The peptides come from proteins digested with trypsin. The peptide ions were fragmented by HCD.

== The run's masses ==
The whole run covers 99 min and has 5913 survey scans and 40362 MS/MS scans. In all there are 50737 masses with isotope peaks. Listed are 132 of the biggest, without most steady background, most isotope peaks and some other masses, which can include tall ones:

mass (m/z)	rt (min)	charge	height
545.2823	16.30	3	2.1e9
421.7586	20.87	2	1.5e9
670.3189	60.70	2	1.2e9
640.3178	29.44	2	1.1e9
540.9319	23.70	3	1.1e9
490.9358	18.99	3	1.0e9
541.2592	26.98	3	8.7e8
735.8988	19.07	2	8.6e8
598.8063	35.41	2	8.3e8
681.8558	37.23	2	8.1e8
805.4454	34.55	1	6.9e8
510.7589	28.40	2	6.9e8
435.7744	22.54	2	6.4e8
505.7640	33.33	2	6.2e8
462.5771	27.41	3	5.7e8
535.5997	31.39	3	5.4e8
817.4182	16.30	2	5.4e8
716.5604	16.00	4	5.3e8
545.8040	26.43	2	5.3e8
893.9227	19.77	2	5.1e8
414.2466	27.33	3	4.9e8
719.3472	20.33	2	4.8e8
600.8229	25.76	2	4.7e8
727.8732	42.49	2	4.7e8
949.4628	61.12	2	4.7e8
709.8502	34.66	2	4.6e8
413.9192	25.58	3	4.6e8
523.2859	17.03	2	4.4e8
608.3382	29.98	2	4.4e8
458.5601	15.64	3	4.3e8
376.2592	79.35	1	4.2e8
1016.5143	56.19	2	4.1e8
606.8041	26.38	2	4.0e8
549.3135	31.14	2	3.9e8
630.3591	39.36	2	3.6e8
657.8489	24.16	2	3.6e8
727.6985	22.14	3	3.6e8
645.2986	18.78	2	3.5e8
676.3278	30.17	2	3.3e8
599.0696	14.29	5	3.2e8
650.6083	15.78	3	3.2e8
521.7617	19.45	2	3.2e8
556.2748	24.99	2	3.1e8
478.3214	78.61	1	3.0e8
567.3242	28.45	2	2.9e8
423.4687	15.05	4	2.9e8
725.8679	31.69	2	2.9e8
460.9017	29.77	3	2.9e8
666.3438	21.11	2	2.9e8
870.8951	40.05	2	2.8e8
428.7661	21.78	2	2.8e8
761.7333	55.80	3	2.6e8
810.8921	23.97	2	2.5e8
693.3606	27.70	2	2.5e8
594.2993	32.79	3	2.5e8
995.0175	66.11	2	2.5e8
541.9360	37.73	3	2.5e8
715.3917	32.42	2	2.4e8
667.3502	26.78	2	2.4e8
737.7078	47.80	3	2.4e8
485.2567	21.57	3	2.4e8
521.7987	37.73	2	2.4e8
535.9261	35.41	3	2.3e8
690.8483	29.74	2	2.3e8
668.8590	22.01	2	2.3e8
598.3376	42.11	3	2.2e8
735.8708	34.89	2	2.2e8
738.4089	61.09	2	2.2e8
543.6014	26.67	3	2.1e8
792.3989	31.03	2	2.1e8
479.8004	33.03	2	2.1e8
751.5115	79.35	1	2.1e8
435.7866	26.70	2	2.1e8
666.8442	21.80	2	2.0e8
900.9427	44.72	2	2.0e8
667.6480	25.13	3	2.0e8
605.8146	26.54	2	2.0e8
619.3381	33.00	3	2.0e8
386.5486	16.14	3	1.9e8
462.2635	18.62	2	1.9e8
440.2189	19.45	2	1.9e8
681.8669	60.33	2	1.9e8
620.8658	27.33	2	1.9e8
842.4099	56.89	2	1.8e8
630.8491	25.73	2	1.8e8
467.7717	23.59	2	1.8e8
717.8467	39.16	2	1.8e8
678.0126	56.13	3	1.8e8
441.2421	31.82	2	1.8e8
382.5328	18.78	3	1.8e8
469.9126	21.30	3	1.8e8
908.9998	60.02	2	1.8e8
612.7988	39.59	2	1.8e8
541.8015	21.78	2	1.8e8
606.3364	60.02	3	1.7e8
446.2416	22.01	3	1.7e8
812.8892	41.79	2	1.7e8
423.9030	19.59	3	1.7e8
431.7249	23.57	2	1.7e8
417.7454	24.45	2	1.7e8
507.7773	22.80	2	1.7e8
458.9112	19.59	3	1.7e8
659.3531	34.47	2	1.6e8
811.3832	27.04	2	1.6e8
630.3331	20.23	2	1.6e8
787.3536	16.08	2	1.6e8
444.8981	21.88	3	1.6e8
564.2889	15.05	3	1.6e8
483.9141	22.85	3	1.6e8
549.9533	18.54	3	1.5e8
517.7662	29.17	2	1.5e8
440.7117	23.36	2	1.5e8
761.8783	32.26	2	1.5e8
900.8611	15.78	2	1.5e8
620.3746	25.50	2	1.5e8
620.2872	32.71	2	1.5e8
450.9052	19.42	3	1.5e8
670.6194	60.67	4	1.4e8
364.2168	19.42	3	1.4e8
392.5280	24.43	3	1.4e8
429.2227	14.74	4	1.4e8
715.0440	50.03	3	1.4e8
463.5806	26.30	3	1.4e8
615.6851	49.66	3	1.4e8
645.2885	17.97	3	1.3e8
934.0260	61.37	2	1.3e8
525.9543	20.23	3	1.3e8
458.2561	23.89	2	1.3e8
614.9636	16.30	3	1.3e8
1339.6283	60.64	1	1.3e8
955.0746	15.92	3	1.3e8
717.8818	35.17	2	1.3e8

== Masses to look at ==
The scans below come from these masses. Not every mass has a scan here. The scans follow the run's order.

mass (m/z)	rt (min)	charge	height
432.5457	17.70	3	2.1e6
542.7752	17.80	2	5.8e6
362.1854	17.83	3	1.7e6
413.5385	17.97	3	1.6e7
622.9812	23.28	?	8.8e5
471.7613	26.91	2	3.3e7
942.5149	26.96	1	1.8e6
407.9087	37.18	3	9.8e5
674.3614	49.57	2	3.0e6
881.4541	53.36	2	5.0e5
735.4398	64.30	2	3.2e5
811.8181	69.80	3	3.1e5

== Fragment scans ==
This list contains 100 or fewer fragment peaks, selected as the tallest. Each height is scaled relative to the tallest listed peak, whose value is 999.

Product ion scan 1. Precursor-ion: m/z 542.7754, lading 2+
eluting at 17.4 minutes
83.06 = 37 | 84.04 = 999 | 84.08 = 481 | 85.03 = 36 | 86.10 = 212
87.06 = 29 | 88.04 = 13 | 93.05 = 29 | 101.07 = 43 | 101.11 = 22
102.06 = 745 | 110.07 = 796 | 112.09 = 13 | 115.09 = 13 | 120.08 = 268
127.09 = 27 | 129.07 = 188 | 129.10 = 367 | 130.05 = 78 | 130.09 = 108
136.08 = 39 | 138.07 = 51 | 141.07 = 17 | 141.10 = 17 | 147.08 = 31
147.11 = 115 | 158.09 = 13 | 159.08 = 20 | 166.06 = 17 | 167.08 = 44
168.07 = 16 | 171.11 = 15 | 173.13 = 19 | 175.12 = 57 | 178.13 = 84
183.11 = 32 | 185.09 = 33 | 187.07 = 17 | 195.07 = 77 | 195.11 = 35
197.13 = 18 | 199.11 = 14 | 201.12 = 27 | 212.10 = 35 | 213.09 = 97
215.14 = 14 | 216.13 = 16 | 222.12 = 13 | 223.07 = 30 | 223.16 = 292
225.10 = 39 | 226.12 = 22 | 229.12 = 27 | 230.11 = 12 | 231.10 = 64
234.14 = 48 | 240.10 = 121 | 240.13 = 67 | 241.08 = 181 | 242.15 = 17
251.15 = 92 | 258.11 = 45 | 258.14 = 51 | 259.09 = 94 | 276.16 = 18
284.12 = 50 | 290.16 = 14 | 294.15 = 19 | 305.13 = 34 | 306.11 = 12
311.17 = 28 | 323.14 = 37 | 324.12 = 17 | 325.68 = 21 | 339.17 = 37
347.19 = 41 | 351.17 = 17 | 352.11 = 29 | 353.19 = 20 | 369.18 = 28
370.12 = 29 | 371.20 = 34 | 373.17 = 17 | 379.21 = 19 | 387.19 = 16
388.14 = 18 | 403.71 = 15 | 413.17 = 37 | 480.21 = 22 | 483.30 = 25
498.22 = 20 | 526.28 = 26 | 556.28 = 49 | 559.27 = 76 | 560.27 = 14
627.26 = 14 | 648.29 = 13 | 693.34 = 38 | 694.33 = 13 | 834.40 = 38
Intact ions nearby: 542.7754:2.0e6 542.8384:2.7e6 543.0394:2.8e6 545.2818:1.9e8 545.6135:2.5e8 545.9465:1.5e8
Putative IDs:
1. HIGAFPDAEK (very strong)
Peaks accounted for: 84.04 -> imm E-H2O; 110.07 -> imm H; 102.06 -> imm E; 84.08 -> imm K-NH3; 129.10 -> y1-H2O; 223.16 -> a2; 120.08 -> imm F; 86.10 -> imm L/I; 147.11 -> y1; 130.09 -> y1-NH3; 251.15 -> b2; 559.27 -> y5; 258.14 -> y2-H2O; 284.12 -> PDA internal; 834.40 -> y8; 413.17 -> PDAE internal; 526.28 -> b5; 101.11 -> imm K; 379.21 -> b4; 276.16 -> y2; 242.15 -> IGA internal; 290.16 -> b3-H2O; 88.04 -> imm D

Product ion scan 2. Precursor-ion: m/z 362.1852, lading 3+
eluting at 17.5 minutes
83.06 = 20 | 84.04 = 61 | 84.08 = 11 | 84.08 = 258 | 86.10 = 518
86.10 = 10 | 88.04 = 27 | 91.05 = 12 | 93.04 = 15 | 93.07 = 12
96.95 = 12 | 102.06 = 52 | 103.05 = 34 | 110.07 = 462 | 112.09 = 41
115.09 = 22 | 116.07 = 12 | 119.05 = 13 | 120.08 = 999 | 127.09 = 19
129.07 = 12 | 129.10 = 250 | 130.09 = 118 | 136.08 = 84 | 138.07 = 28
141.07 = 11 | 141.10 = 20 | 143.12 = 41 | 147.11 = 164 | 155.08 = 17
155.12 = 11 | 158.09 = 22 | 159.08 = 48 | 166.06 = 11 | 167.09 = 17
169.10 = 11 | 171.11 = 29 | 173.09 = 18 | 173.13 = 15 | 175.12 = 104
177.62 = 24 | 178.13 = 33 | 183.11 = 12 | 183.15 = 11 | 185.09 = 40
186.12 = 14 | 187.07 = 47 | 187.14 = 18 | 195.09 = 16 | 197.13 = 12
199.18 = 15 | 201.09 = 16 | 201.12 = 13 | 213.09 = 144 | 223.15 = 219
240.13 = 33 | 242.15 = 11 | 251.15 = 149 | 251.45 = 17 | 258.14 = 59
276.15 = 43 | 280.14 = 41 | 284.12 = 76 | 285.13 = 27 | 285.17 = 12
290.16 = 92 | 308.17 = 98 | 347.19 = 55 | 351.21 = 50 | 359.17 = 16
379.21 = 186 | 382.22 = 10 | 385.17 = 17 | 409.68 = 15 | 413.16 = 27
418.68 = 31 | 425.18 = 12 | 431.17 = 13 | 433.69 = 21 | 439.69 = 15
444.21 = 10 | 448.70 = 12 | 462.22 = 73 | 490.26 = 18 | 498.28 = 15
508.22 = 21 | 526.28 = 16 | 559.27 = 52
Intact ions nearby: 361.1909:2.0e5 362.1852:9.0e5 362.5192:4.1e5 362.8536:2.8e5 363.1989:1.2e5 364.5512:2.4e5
The same neutral mass as scan 1, at another charge and at about the same time. The peaks in common include that scan's b2, b4, b5, y1, y2 and y5.
Putative IDs:
1. HIGAFPDAEK (very strong)
Peaks accounted for: 120.08 -> imm F; 86.10 -> imm L/I; 110.07 -> imm H; 84.08 -> imm K-NH3; 129.10 -> y1-H2O; 223.15 -> a2; 379.21 -> b4; 147.11 -> y1; 251.15 -> b2; 213.09 -> PD internal; 130.09 -> y1-NH3; 308.17 -> b3; 290.16 -> b3-H2O; 284.12 -> PDA internal; 462.22 -> y4; 84.04 -> imm E-H2O; 258.14 -> y2-H2O; 347.19 -> y3; 102.06 -> imm E; 559.27 -> y5; 351.21 -> a4; 159.08 -> DA-CO internal; 187.07 -> DA internal; 276.15 -> y2; 280.14 -> y5++; 143.12 -> IG-CO internal; 185.09 -> PD-CO internal; 171.11 -> IG internal; 88.04 -> imm D; 173.09 -> AE-CO internal; 201.09 -> AE internal; 526.28 -> b5; 498.28 -> a5; 129.07 -> GA internal; 242.15 -> IGA internal; 444.21 -> y4-H2O

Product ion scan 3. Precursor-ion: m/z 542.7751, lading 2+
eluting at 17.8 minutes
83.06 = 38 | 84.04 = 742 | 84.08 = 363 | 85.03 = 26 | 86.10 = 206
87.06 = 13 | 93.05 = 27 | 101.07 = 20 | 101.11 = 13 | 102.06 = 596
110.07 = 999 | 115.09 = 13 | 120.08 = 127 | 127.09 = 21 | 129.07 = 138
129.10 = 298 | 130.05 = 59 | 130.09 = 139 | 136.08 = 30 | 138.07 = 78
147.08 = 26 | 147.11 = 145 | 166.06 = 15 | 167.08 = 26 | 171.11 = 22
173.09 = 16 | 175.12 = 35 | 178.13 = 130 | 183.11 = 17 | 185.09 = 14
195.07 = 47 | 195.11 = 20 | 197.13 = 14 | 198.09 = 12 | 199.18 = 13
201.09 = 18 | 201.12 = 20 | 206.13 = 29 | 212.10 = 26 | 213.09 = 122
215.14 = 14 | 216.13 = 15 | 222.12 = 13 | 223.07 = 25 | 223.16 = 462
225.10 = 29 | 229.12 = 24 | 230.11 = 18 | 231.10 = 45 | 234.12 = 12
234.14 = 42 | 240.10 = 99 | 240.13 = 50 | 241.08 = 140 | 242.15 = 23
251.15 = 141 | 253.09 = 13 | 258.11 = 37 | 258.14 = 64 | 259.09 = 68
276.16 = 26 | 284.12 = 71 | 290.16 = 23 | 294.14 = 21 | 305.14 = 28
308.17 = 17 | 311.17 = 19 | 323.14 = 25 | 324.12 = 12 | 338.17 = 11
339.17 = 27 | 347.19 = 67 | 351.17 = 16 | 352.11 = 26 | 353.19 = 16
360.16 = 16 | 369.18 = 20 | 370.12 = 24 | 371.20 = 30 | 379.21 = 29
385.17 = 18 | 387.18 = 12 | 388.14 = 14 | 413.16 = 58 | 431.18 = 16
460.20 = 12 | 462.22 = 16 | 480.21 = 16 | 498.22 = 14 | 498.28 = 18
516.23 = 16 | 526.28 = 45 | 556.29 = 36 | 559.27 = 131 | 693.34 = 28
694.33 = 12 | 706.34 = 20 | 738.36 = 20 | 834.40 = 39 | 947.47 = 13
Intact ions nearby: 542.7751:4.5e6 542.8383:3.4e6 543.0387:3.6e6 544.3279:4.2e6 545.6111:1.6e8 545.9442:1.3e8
The same precursor as scan 1 and at about the same time. The peaks in common include scan 1's b2, b4, b5, y1, y2, y5 and y8.
Putative IDs:
1. HIGAFPDAEK (very strong)
Peaks accounted for: 110.07 -> imm H; 84.04 -> imm E-H2O; 102.06 -> imm E; 223.16 -> a2; 84.08 -> imm K-NH3; 129.10 -> y1-H2O; 86.10 -> imm L/I; 147.11 -> y1; 251.15 -> b2; 130.09 -> y1-NH3; 559.27 -> y5; 120.08 -> imm F; 284.12 -> PDA internal; 347.19 -> y3; 258.14 -> y2-H2O; 413.16 -> PDAE internal; 526.28 -> b5; 834.40 -> y8; 379.21 -> b4; 276.16 -> y2; 290.16 -> b3-H2O; 242.15 -> IGA internal; 706.34 -> y6; 738.36 -> b7; 498.28 -> a5; 308.17 -> b3; 462.22 -> y4; 360.16 -> FPD internal; 101.11 -> imm K; 947.47 -> y9

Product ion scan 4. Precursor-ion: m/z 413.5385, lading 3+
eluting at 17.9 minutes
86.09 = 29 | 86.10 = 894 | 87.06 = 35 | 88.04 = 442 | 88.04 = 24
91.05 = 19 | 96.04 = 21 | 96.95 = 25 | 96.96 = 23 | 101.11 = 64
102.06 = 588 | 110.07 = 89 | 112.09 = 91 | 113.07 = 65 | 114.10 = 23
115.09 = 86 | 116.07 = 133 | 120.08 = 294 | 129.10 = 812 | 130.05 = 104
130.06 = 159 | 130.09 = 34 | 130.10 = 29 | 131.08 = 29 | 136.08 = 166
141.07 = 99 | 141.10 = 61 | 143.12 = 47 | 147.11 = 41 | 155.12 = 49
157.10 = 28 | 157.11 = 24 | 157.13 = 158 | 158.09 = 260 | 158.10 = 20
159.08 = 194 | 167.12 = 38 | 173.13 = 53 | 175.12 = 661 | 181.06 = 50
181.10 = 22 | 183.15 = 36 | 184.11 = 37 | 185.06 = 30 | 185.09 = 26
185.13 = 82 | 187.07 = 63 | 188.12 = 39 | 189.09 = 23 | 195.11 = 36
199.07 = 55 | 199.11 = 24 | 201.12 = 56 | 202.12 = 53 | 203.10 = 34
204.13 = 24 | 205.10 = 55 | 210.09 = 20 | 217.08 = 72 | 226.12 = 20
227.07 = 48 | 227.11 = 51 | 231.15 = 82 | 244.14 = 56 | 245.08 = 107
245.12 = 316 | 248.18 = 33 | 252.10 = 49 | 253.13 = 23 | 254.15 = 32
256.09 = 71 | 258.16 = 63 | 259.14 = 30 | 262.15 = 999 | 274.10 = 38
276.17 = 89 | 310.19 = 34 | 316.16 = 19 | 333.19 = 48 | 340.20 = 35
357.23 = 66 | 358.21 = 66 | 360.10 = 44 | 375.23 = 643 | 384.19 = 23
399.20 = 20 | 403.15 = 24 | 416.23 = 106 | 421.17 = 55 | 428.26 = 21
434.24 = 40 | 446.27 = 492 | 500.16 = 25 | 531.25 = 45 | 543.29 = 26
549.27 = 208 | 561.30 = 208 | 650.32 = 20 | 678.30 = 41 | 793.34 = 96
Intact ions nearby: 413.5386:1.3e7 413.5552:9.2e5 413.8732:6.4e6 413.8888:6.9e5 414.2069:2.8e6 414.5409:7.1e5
Putative IDs:
1. KFGTDEDALSR (very strong)
Peaks accounted for: 262.15 -> y2; 86.10 -> imm L/I; 175.12 -> y1; 375.23 -> y3; 102.06 -> imm E; 446.27 -> y4; 88.04 -> imm D; 245.12 -> y2-NH3; 120.08 -> imm F; 158.09 -> y1-NH3; 549.27 -> b5; 561.30 -> y5; 159.08 -> GT internal; 157.13 -> AL-CO internal; 245.08 -> DE internal; 416.23 -> b4-H2O; 141.07 -> GT-H2O internal; 793.34 -> b7; 112.09 -> imm R-NH3; 276.17 -> b2; 185.13 -> AL internal; 217.08 -> TD internal; 256.09 -> GTD-H2O internal; 358.21 -> y3-NH3; 357.23 -> y3-H2O; 101.11 -> a1; 187.07 -> DA internal; 258.16 -> b2-H2O; 244.14 -> y2-H2O; 201.12 -> LS internal; 199.07 -> TD-H2O internal; 421.17 -> FGTD internal; 205.10 -> FG internal; 173.13 -> LS-CO internal; 333.19 -> b3; 227.07 -> DE-H2O internal; 531.25 -> b5-H2O; 360.10 -> DED internal; 678.30 -> b6; 434.24 -> b4; 188.12 -> y3++; 274.10 -> GTD internal; 248.18 -> a2; 259.14 -> b2-NH3; 131.08 -> GT-CO internal; 543.29 -> y5-H2O; 157.11 -> y1-H2O; 189.09 -> TD-CO internal; 428.26 -> y4-H2O; 650.32 -> a6; 316.16 -> b3-NH3

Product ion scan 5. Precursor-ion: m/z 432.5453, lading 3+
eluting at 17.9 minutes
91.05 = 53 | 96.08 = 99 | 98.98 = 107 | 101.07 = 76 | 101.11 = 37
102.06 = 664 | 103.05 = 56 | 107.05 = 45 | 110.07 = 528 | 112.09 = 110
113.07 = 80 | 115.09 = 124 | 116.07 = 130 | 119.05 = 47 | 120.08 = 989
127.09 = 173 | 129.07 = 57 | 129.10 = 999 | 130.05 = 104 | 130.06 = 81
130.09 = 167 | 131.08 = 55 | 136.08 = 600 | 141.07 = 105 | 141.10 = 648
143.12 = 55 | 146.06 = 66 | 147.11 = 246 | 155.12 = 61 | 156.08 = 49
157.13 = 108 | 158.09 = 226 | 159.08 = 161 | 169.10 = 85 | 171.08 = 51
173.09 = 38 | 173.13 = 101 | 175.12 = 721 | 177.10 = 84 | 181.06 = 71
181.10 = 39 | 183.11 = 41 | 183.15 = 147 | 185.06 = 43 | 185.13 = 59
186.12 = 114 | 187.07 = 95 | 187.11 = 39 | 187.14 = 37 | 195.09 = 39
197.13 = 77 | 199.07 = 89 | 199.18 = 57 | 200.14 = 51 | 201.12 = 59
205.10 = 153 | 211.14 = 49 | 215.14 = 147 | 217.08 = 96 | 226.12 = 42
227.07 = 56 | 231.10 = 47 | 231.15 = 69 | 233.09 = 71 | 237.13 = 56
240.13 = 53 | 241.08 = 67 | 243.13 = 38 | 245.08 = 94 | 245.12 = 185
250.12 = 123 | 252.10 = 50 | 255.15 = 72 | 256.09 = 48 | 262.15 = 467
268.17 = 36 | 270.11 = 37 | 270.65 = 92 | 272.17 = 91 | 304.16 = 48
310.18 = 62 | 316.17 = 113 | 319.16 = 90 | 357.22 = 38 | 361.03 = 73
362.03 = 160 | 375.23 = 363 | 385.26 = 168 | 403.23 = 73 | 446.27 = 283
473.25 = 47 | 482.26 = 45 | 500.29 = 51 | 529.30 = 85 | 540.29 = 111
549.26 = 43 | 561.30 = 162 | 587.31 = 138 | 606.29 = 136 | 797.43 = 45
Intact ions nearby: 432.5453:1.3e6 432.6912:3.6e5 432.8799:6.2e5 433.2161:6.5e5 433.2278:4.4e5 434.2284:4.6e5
Putative IDs:
1. [Carbamidomethyl]-KFGTDEDALSR (weak)
2. K[Carbamidomethyl]FGTDEDALSR (very weak)
Peaks accounted for (top candidate): 120.08 -> imm F; 175.12 -> y1; 102.06 -> imm E; 262.15 -> y2; 375.23 -> y3; 446.27 -> y4; 158.09 -> y1-NH3; 245.12 -> y2-NH3; 561.30 -> y5; 606.29 -> b5; 186.12 -> b1; 316.17 -> b2-NH3; 112.09 -> imm R-NH3; 473.25 -> b4-H2O; 357.22 -> y3-H2O; 101.11 -> imm K

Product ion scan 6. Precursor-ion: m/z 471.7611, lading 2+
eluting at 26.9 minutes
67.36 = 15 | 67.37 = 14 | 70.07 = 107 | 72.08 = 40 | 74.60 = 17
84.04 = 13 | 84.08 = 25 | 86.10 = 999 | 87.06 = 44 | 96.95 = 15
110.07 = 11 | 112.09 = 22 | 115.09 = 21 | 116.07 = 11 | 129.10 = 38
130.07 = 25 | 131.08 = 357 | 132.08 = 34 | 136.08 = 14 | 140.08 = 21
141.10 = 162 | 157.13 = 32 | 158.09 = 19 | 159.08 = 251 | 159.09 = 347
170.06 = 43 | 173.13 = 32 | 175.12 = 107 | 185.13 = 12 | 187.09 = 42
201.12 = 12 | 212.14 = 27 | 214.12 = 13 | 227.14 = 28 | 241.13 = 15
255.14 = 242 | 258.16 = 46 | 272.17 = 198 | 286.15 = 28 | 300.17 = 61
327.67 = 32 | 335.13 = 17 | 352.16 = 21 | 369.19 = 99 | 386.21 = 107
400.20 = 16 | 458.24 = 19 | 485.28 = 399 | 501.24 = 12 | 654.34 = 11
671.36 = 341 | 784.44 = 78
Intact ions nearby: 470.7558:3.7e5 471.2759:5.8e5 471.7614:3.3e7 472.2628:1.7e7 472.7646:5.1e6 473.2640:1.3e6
Putative IDs:
1. SALWVNPR (very strong)
Peaks accounted for: 86.10 -> imm L/I; 485.28 -> y4; 131.08 -> a2; 159.09 -> imm W; 159.08 -> b2; 255.14 -> y2-NH3; 272.17 -> y2; 175.12 -> y1; 70.07 -> imm P; 386.21 -> y3; 369.19 -> y3-NH3; 784.44 -> y6; 300.17 -> LW internal; 258.16 -> WV-CO internal; 87.06 -> imm N; 72.08 -> imm V; 157.13 -> AL-CO internal; 327.67 -> y5-NH3++; 286.15 -> WV internal; 112.09 -> imm R-NH3; 458.24 -> b4; 158.09 -> y1-NH3; 400.20 -> WVN internal; 214.12 -> VN internal; 185.13 -> AL internal

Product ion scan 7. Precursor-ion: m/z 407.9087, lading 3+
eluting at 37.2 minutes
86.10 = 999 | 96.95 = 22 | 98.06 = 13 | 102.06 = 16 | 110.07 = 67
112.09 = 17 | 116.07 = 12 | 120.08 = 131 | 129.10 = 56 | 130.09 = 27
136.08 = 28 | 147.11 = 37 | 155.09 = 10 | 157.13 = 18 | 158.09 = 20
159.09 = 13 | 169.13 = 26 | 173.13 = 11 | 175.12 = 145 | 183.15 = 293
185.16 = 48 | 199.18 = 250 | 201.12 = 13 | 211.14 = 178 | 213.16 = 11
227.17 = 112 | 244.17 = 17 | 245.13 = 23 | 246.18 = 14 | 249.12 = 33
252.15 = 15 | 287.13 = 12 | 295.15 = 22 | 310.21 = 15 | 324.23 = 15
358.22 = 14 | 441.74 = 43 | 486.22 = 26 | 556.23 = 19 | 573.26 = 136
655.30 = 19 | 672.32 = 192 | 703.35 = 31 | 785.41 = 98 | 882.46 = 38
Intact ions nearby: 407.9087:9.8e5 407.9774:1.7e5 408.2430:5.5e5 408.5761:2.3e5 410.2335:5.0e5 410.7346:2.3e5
Putative IDs:
1. LLLPLVSC[Propionamide]HR (moderate)
Peaks accounted for: 86.10 -> imm L/I; 183.15 -> LP-CO internal; 199.18 -> a2; 672.32 -> y5; 211.14 -> LP internal; 175.12 -> y1; 573.26 -> y4; 227.17 -> b2; 785.41 -> y6; 110.07 -> imm H; 185.16 -> LV-CO internal; 441.74 -> y7++; 882.46 -> y7; 486.22 -> y3; 295.15 -> y2-NH3; 158.09 -> y1-NH3; 556.23 -> y4-NH3; 655.30 -> y5-NH3; 112.09 -> imm R-NH3; 310.21 -> PLV internal; 324.23 -> LLP internal; 287.13 -> y4++; 213.16 -> LV internal

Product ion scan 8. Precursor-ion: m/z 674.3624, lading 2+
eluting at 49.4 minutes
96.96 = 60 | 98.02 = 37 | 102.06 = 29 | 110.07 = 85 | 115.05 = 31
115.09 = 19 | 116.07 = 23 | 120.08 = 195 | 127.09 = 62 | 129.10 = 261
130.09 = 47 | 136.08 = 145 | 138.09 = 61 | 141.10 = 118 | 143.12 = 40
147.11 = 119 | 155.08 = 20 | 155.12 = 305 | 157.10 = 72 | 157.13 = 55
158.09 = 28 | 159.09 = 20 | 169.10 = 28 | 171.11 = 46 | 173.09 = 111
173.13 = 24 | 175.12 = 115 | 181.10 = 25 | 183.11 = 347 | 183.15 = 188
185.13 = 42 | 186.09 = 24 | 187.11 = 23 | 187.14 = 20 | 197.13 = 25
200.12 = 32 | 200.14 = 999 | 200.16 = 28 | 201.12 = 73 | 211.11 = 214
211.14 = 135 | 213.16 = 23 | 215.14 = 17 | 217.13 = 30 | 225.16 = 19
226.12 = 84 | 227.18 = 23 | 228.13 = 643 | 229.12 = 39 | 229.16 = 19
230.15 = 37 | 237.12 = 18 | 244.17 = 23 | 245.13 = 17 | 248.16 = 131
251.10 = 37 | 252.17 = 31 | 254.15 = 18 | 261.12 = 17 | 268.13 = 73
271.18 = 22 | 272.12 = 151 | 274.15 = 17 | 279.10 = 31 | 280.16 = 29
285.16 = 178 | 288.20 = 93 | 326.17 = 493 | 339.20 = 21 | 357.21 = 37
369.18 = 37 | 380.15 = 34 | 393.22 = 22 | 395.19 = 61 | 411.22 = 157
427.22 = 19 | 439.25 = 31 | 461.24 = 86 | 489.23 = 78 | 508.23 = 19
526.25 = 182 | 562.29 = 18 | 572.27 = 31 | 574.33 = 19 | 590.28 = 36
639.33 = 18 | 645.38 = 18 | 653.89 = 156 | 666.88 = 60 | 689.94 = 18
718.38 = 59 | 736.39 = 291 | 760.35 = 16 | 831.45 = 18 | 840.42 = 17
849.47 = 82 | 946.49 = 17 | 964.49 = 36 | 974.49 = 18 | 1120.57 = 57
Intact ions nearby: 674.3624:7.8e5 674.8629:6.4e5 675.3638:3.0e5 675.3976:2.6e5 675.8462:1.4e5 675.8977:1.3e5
Putative IDs:
1. NLGVDLPIDYTK (very strong)
Peaks accounted for: 200.14 -> a2; 228.13 -> b2; 326.17 -> DLP internal; 736.39 -> y6; 129.10 -> y1-H2O; 211.11 -> b2-NH3; 183.15 -> LP-CO internal; 526.25 -> y4; 285.16 -> b3; 411.22 -> y3; 272.12 -> GVD internal; 136.08 -> imm Y; 211.14 -> LP internal; 248.16 -> y2; 147.11 -> y1; 849.47 -> y7; 489.23 -> PIDY internal; 268.13 -> b3-NH3; 201.12 -> DL-CO internal; 157.10 -> GV internal; 718.38 -> y6-H2O; 130.09 -> y1-NH3; 171.11 -> LG internal; 143.12 -> LG-CO internal; 229.12 -> DL internal; 251.10 -> DY-CO internal; 230.15 -> y2-H2O; 380.15 -> DYT internal; 439.25 -> DLPI internal; 279.10 -> DY internal; 393.22 -> y3-H2O; 639.33 -> y5; 946.49 -> y8-H2O

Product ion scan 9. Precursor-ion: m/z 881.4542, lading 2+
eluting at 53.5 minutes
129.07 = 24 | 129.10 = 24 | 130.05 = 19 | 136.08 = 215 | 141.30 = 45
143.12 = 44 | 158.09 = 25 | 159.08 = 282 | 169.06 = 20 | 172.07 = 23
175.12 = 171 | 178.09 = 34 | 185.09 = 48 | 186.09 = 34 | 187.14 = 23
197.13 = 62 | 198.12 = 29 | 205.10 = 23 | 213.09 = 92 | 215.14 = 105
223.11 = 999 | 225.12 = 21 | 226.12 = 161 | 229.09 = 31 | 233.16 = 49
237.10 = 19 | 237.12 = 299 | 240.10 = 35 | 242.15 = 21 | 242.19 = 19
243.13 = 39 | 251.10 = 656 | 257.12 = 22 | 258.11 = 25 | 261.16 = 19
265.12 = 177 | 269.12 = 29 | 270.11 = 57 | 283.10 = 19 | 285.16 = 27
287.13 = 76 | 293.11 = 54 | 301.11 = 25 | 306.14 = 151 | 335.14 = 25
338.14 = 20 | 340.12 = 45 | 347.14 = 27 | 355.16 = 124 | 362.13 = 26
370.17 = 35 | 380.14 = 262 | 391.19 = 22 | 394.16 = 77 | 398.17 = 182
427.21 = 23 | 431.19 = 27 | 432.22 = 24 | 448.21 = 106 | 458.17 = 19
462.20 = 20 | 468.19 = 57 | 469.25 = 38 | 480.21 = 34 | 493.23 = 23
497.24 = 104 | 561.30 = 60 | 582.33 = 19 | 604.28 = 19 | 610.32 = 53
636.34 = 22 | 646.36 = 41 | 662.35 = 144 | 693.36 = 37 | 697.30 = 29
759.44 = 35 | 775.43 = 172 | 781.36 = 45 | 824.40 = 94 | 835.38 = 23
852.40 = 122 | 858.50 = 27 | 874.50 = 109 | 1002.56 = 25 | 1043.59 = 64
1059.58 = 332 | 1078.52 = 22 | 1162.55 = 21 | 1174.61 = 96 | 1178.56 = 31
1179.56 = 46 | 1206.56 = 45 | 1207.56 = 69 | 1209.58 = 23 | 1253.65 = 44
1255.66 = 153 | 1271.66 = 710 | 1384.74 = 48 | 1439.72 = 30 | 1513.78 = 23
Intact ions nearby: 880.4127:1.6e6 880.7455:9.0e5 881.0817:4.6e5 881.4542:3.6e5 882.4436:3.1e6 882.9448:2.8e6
Putative IDs:
1. TYELPDGQVITIGAER (strong)
Peaks accounted for: 237.12 -> a2; 136.08 -> imm Y; 265.12 -> b2; 175.12 -> y1; 1255.66 -> y12; 394.16 -> b3; 287.13 -> y2-NH3; 1043.59 -> y10; 646.36 -> y6; 759.44 -> y7; 858.50 -> y8; 158.09 -> y1-NH3; 432.22 -> y4

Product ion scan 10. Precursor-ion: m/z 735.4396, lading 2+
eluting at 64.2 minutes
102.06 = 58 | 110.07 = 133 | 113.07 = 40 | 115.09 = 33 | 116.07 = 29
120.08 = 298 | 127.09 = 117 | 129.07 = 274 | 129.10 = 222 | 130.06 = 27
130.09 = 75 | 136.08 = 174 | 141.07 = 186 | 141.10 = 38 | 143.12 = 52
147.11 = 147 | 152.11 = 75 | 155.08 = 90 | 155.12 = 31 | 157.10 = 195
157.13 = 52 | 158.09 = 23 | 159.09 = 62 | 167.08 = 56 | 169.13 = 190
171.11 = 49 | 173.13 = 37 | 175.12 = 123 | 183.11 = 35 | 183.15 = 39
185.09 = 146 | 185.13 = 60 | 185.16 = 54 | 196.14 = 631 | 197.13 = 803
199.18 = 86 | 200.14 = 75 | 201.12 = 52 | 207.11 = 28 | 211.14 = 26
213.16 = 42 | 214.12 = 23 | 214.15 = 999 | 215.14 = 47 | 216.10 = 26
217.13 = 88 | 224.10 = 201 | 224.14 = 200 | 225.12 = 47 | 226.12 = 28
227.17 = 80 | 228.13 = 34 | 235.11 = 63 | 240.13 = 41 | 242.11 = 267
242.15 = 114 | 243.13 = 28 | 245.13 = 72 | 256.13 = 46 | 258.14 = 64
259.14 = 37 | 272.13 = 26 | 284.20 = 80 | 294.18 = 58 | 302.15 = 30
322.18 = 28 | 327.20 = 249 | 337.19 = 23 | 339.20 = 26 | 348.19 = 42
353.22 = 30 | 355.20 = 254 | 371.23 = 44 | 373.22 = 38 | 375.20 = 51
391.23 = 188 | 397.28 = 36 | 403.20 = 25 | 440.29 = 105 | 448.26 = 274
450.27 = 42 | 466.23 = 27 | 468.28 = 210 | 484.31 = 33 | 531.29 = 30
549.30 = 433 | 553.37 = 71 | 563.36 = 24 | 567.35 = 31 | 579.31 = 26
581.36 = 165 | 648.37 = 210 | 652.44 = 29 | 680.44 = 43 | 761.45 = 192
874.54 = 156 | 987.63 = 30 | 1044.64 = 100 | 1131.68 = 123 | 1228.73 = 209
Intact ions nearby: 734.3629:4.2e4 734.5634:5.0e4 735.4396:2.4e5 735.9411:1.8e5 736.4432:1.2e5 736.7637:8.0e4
Putative IDs:
1. QLPSGLLLVTGPFK (very strong)
Peaks accounted for: 214.15 -> a2; 549.30 -> y5; 120.08 -> imm F; 448.26 -> y4; 242.11 -> PSG internal; 355.20 -> LPSG internal; 129.10 -> y1-H2O; 468.28 -> PSGLL internal; 648.37 -> y6; 1228.73 -> y12; 224.10 -> PSG-H2O internal; 224.14 -> b2-H2O; 761.45 -> y7; 391.23 -> y3; 581.36 -> PSGLLL internal; 874.54 -> y8; 147.11 -> y1; 1131.68 -> y11; 242.15 -> b2; 1044.64 -> y10; 284.20 -> GLL internal; 130.09 -> y1-NH3; 258.14 -> SGL internal; 294.18 -> y2; 225.12 -> b2-NH3; 256.13 -> TGP internal; 240.13 -> SGL-H2O internal; 373.22 -> y3-H2O; 397.28 -> GLLL internal; 531.29 -> y5-H2O; 987.63 -> y9; 302.15 -> GPF internal; 322.18 -> b3-NH3; 466.23 -> b5-NH3; 339.20 -> b3; 579.31 -> b6-NH3; 403.20 -> TGPF internal

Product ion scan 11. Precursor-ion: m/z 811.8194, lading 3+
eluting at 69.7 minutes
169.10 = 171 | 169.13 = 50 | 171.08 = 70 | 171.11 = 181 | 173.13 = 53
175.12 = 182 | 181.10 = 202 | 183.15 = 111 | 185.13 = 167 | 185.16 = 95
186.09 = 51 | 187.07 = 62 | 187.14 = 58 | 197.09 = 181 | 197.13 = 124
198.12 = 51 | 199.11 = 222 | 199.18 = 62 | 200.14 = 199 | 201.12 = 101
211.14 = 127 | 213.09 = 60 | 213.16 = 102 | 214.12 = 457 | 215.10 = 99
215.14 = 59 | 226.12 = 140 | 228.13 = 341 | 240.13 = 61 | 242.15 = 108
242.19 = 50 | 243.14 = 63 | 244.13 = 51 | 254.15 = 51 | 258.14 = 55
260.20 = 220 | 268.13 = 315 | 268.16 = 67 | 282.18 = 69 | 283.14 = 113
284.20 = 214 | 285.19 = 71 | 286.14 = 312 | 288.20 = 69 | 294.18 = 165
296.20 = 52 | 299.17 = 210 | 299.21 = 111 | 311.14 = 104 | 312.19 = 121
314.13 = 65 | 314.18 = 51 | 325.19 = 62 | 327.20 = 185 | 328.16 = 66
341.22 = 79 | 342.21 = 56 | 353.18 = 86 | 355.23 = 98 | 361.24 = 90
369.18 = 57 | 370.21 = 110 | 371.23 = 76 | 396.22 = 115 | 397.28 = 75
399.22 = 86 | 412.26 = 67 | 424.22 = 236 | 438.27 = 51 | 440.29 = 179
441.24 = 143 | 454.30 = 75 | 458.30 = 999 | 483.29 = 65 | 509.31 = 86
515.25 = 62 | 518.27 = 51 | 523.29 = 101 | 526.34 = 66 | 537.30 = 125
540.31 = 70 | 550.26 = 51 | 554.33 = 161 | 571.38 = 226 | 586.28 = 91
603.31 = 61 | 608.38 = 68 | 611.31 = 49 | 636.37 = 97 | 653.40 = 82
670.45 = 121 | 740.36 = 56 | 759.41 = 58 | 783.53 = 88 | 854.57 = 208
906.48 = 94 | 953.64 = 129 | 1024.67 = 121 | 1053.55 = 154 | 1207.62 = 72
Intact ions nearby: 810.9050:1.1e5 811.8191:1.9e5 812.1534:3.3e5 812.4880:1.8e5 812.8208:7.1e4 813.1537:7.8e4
Putative IDs: no confident match

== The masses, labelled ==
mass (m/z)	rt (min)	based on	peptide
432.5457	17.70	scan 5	[Carbamidomethyl]-KFGTDEDALSR (site uncertain)
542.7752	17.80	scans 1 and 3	HIGAFPDAEK
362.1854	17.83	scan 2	HIGAFPDAEK
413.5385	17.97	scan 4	KFGTDEDALSR
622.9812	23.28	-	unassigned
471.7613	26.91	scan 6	SALWVNPR
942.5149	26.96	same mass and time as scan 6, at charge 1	SALWVNPR
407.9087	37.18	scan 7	LLLPLVSC[Propionamide]HR (uncertain)
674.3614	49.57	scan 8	NLGVDLPIDYTK
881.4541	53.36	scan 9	TYELPDGQVITIGAER
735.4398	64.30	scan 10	QLPSGLLLVTGPFK
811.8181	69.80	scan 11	unassigned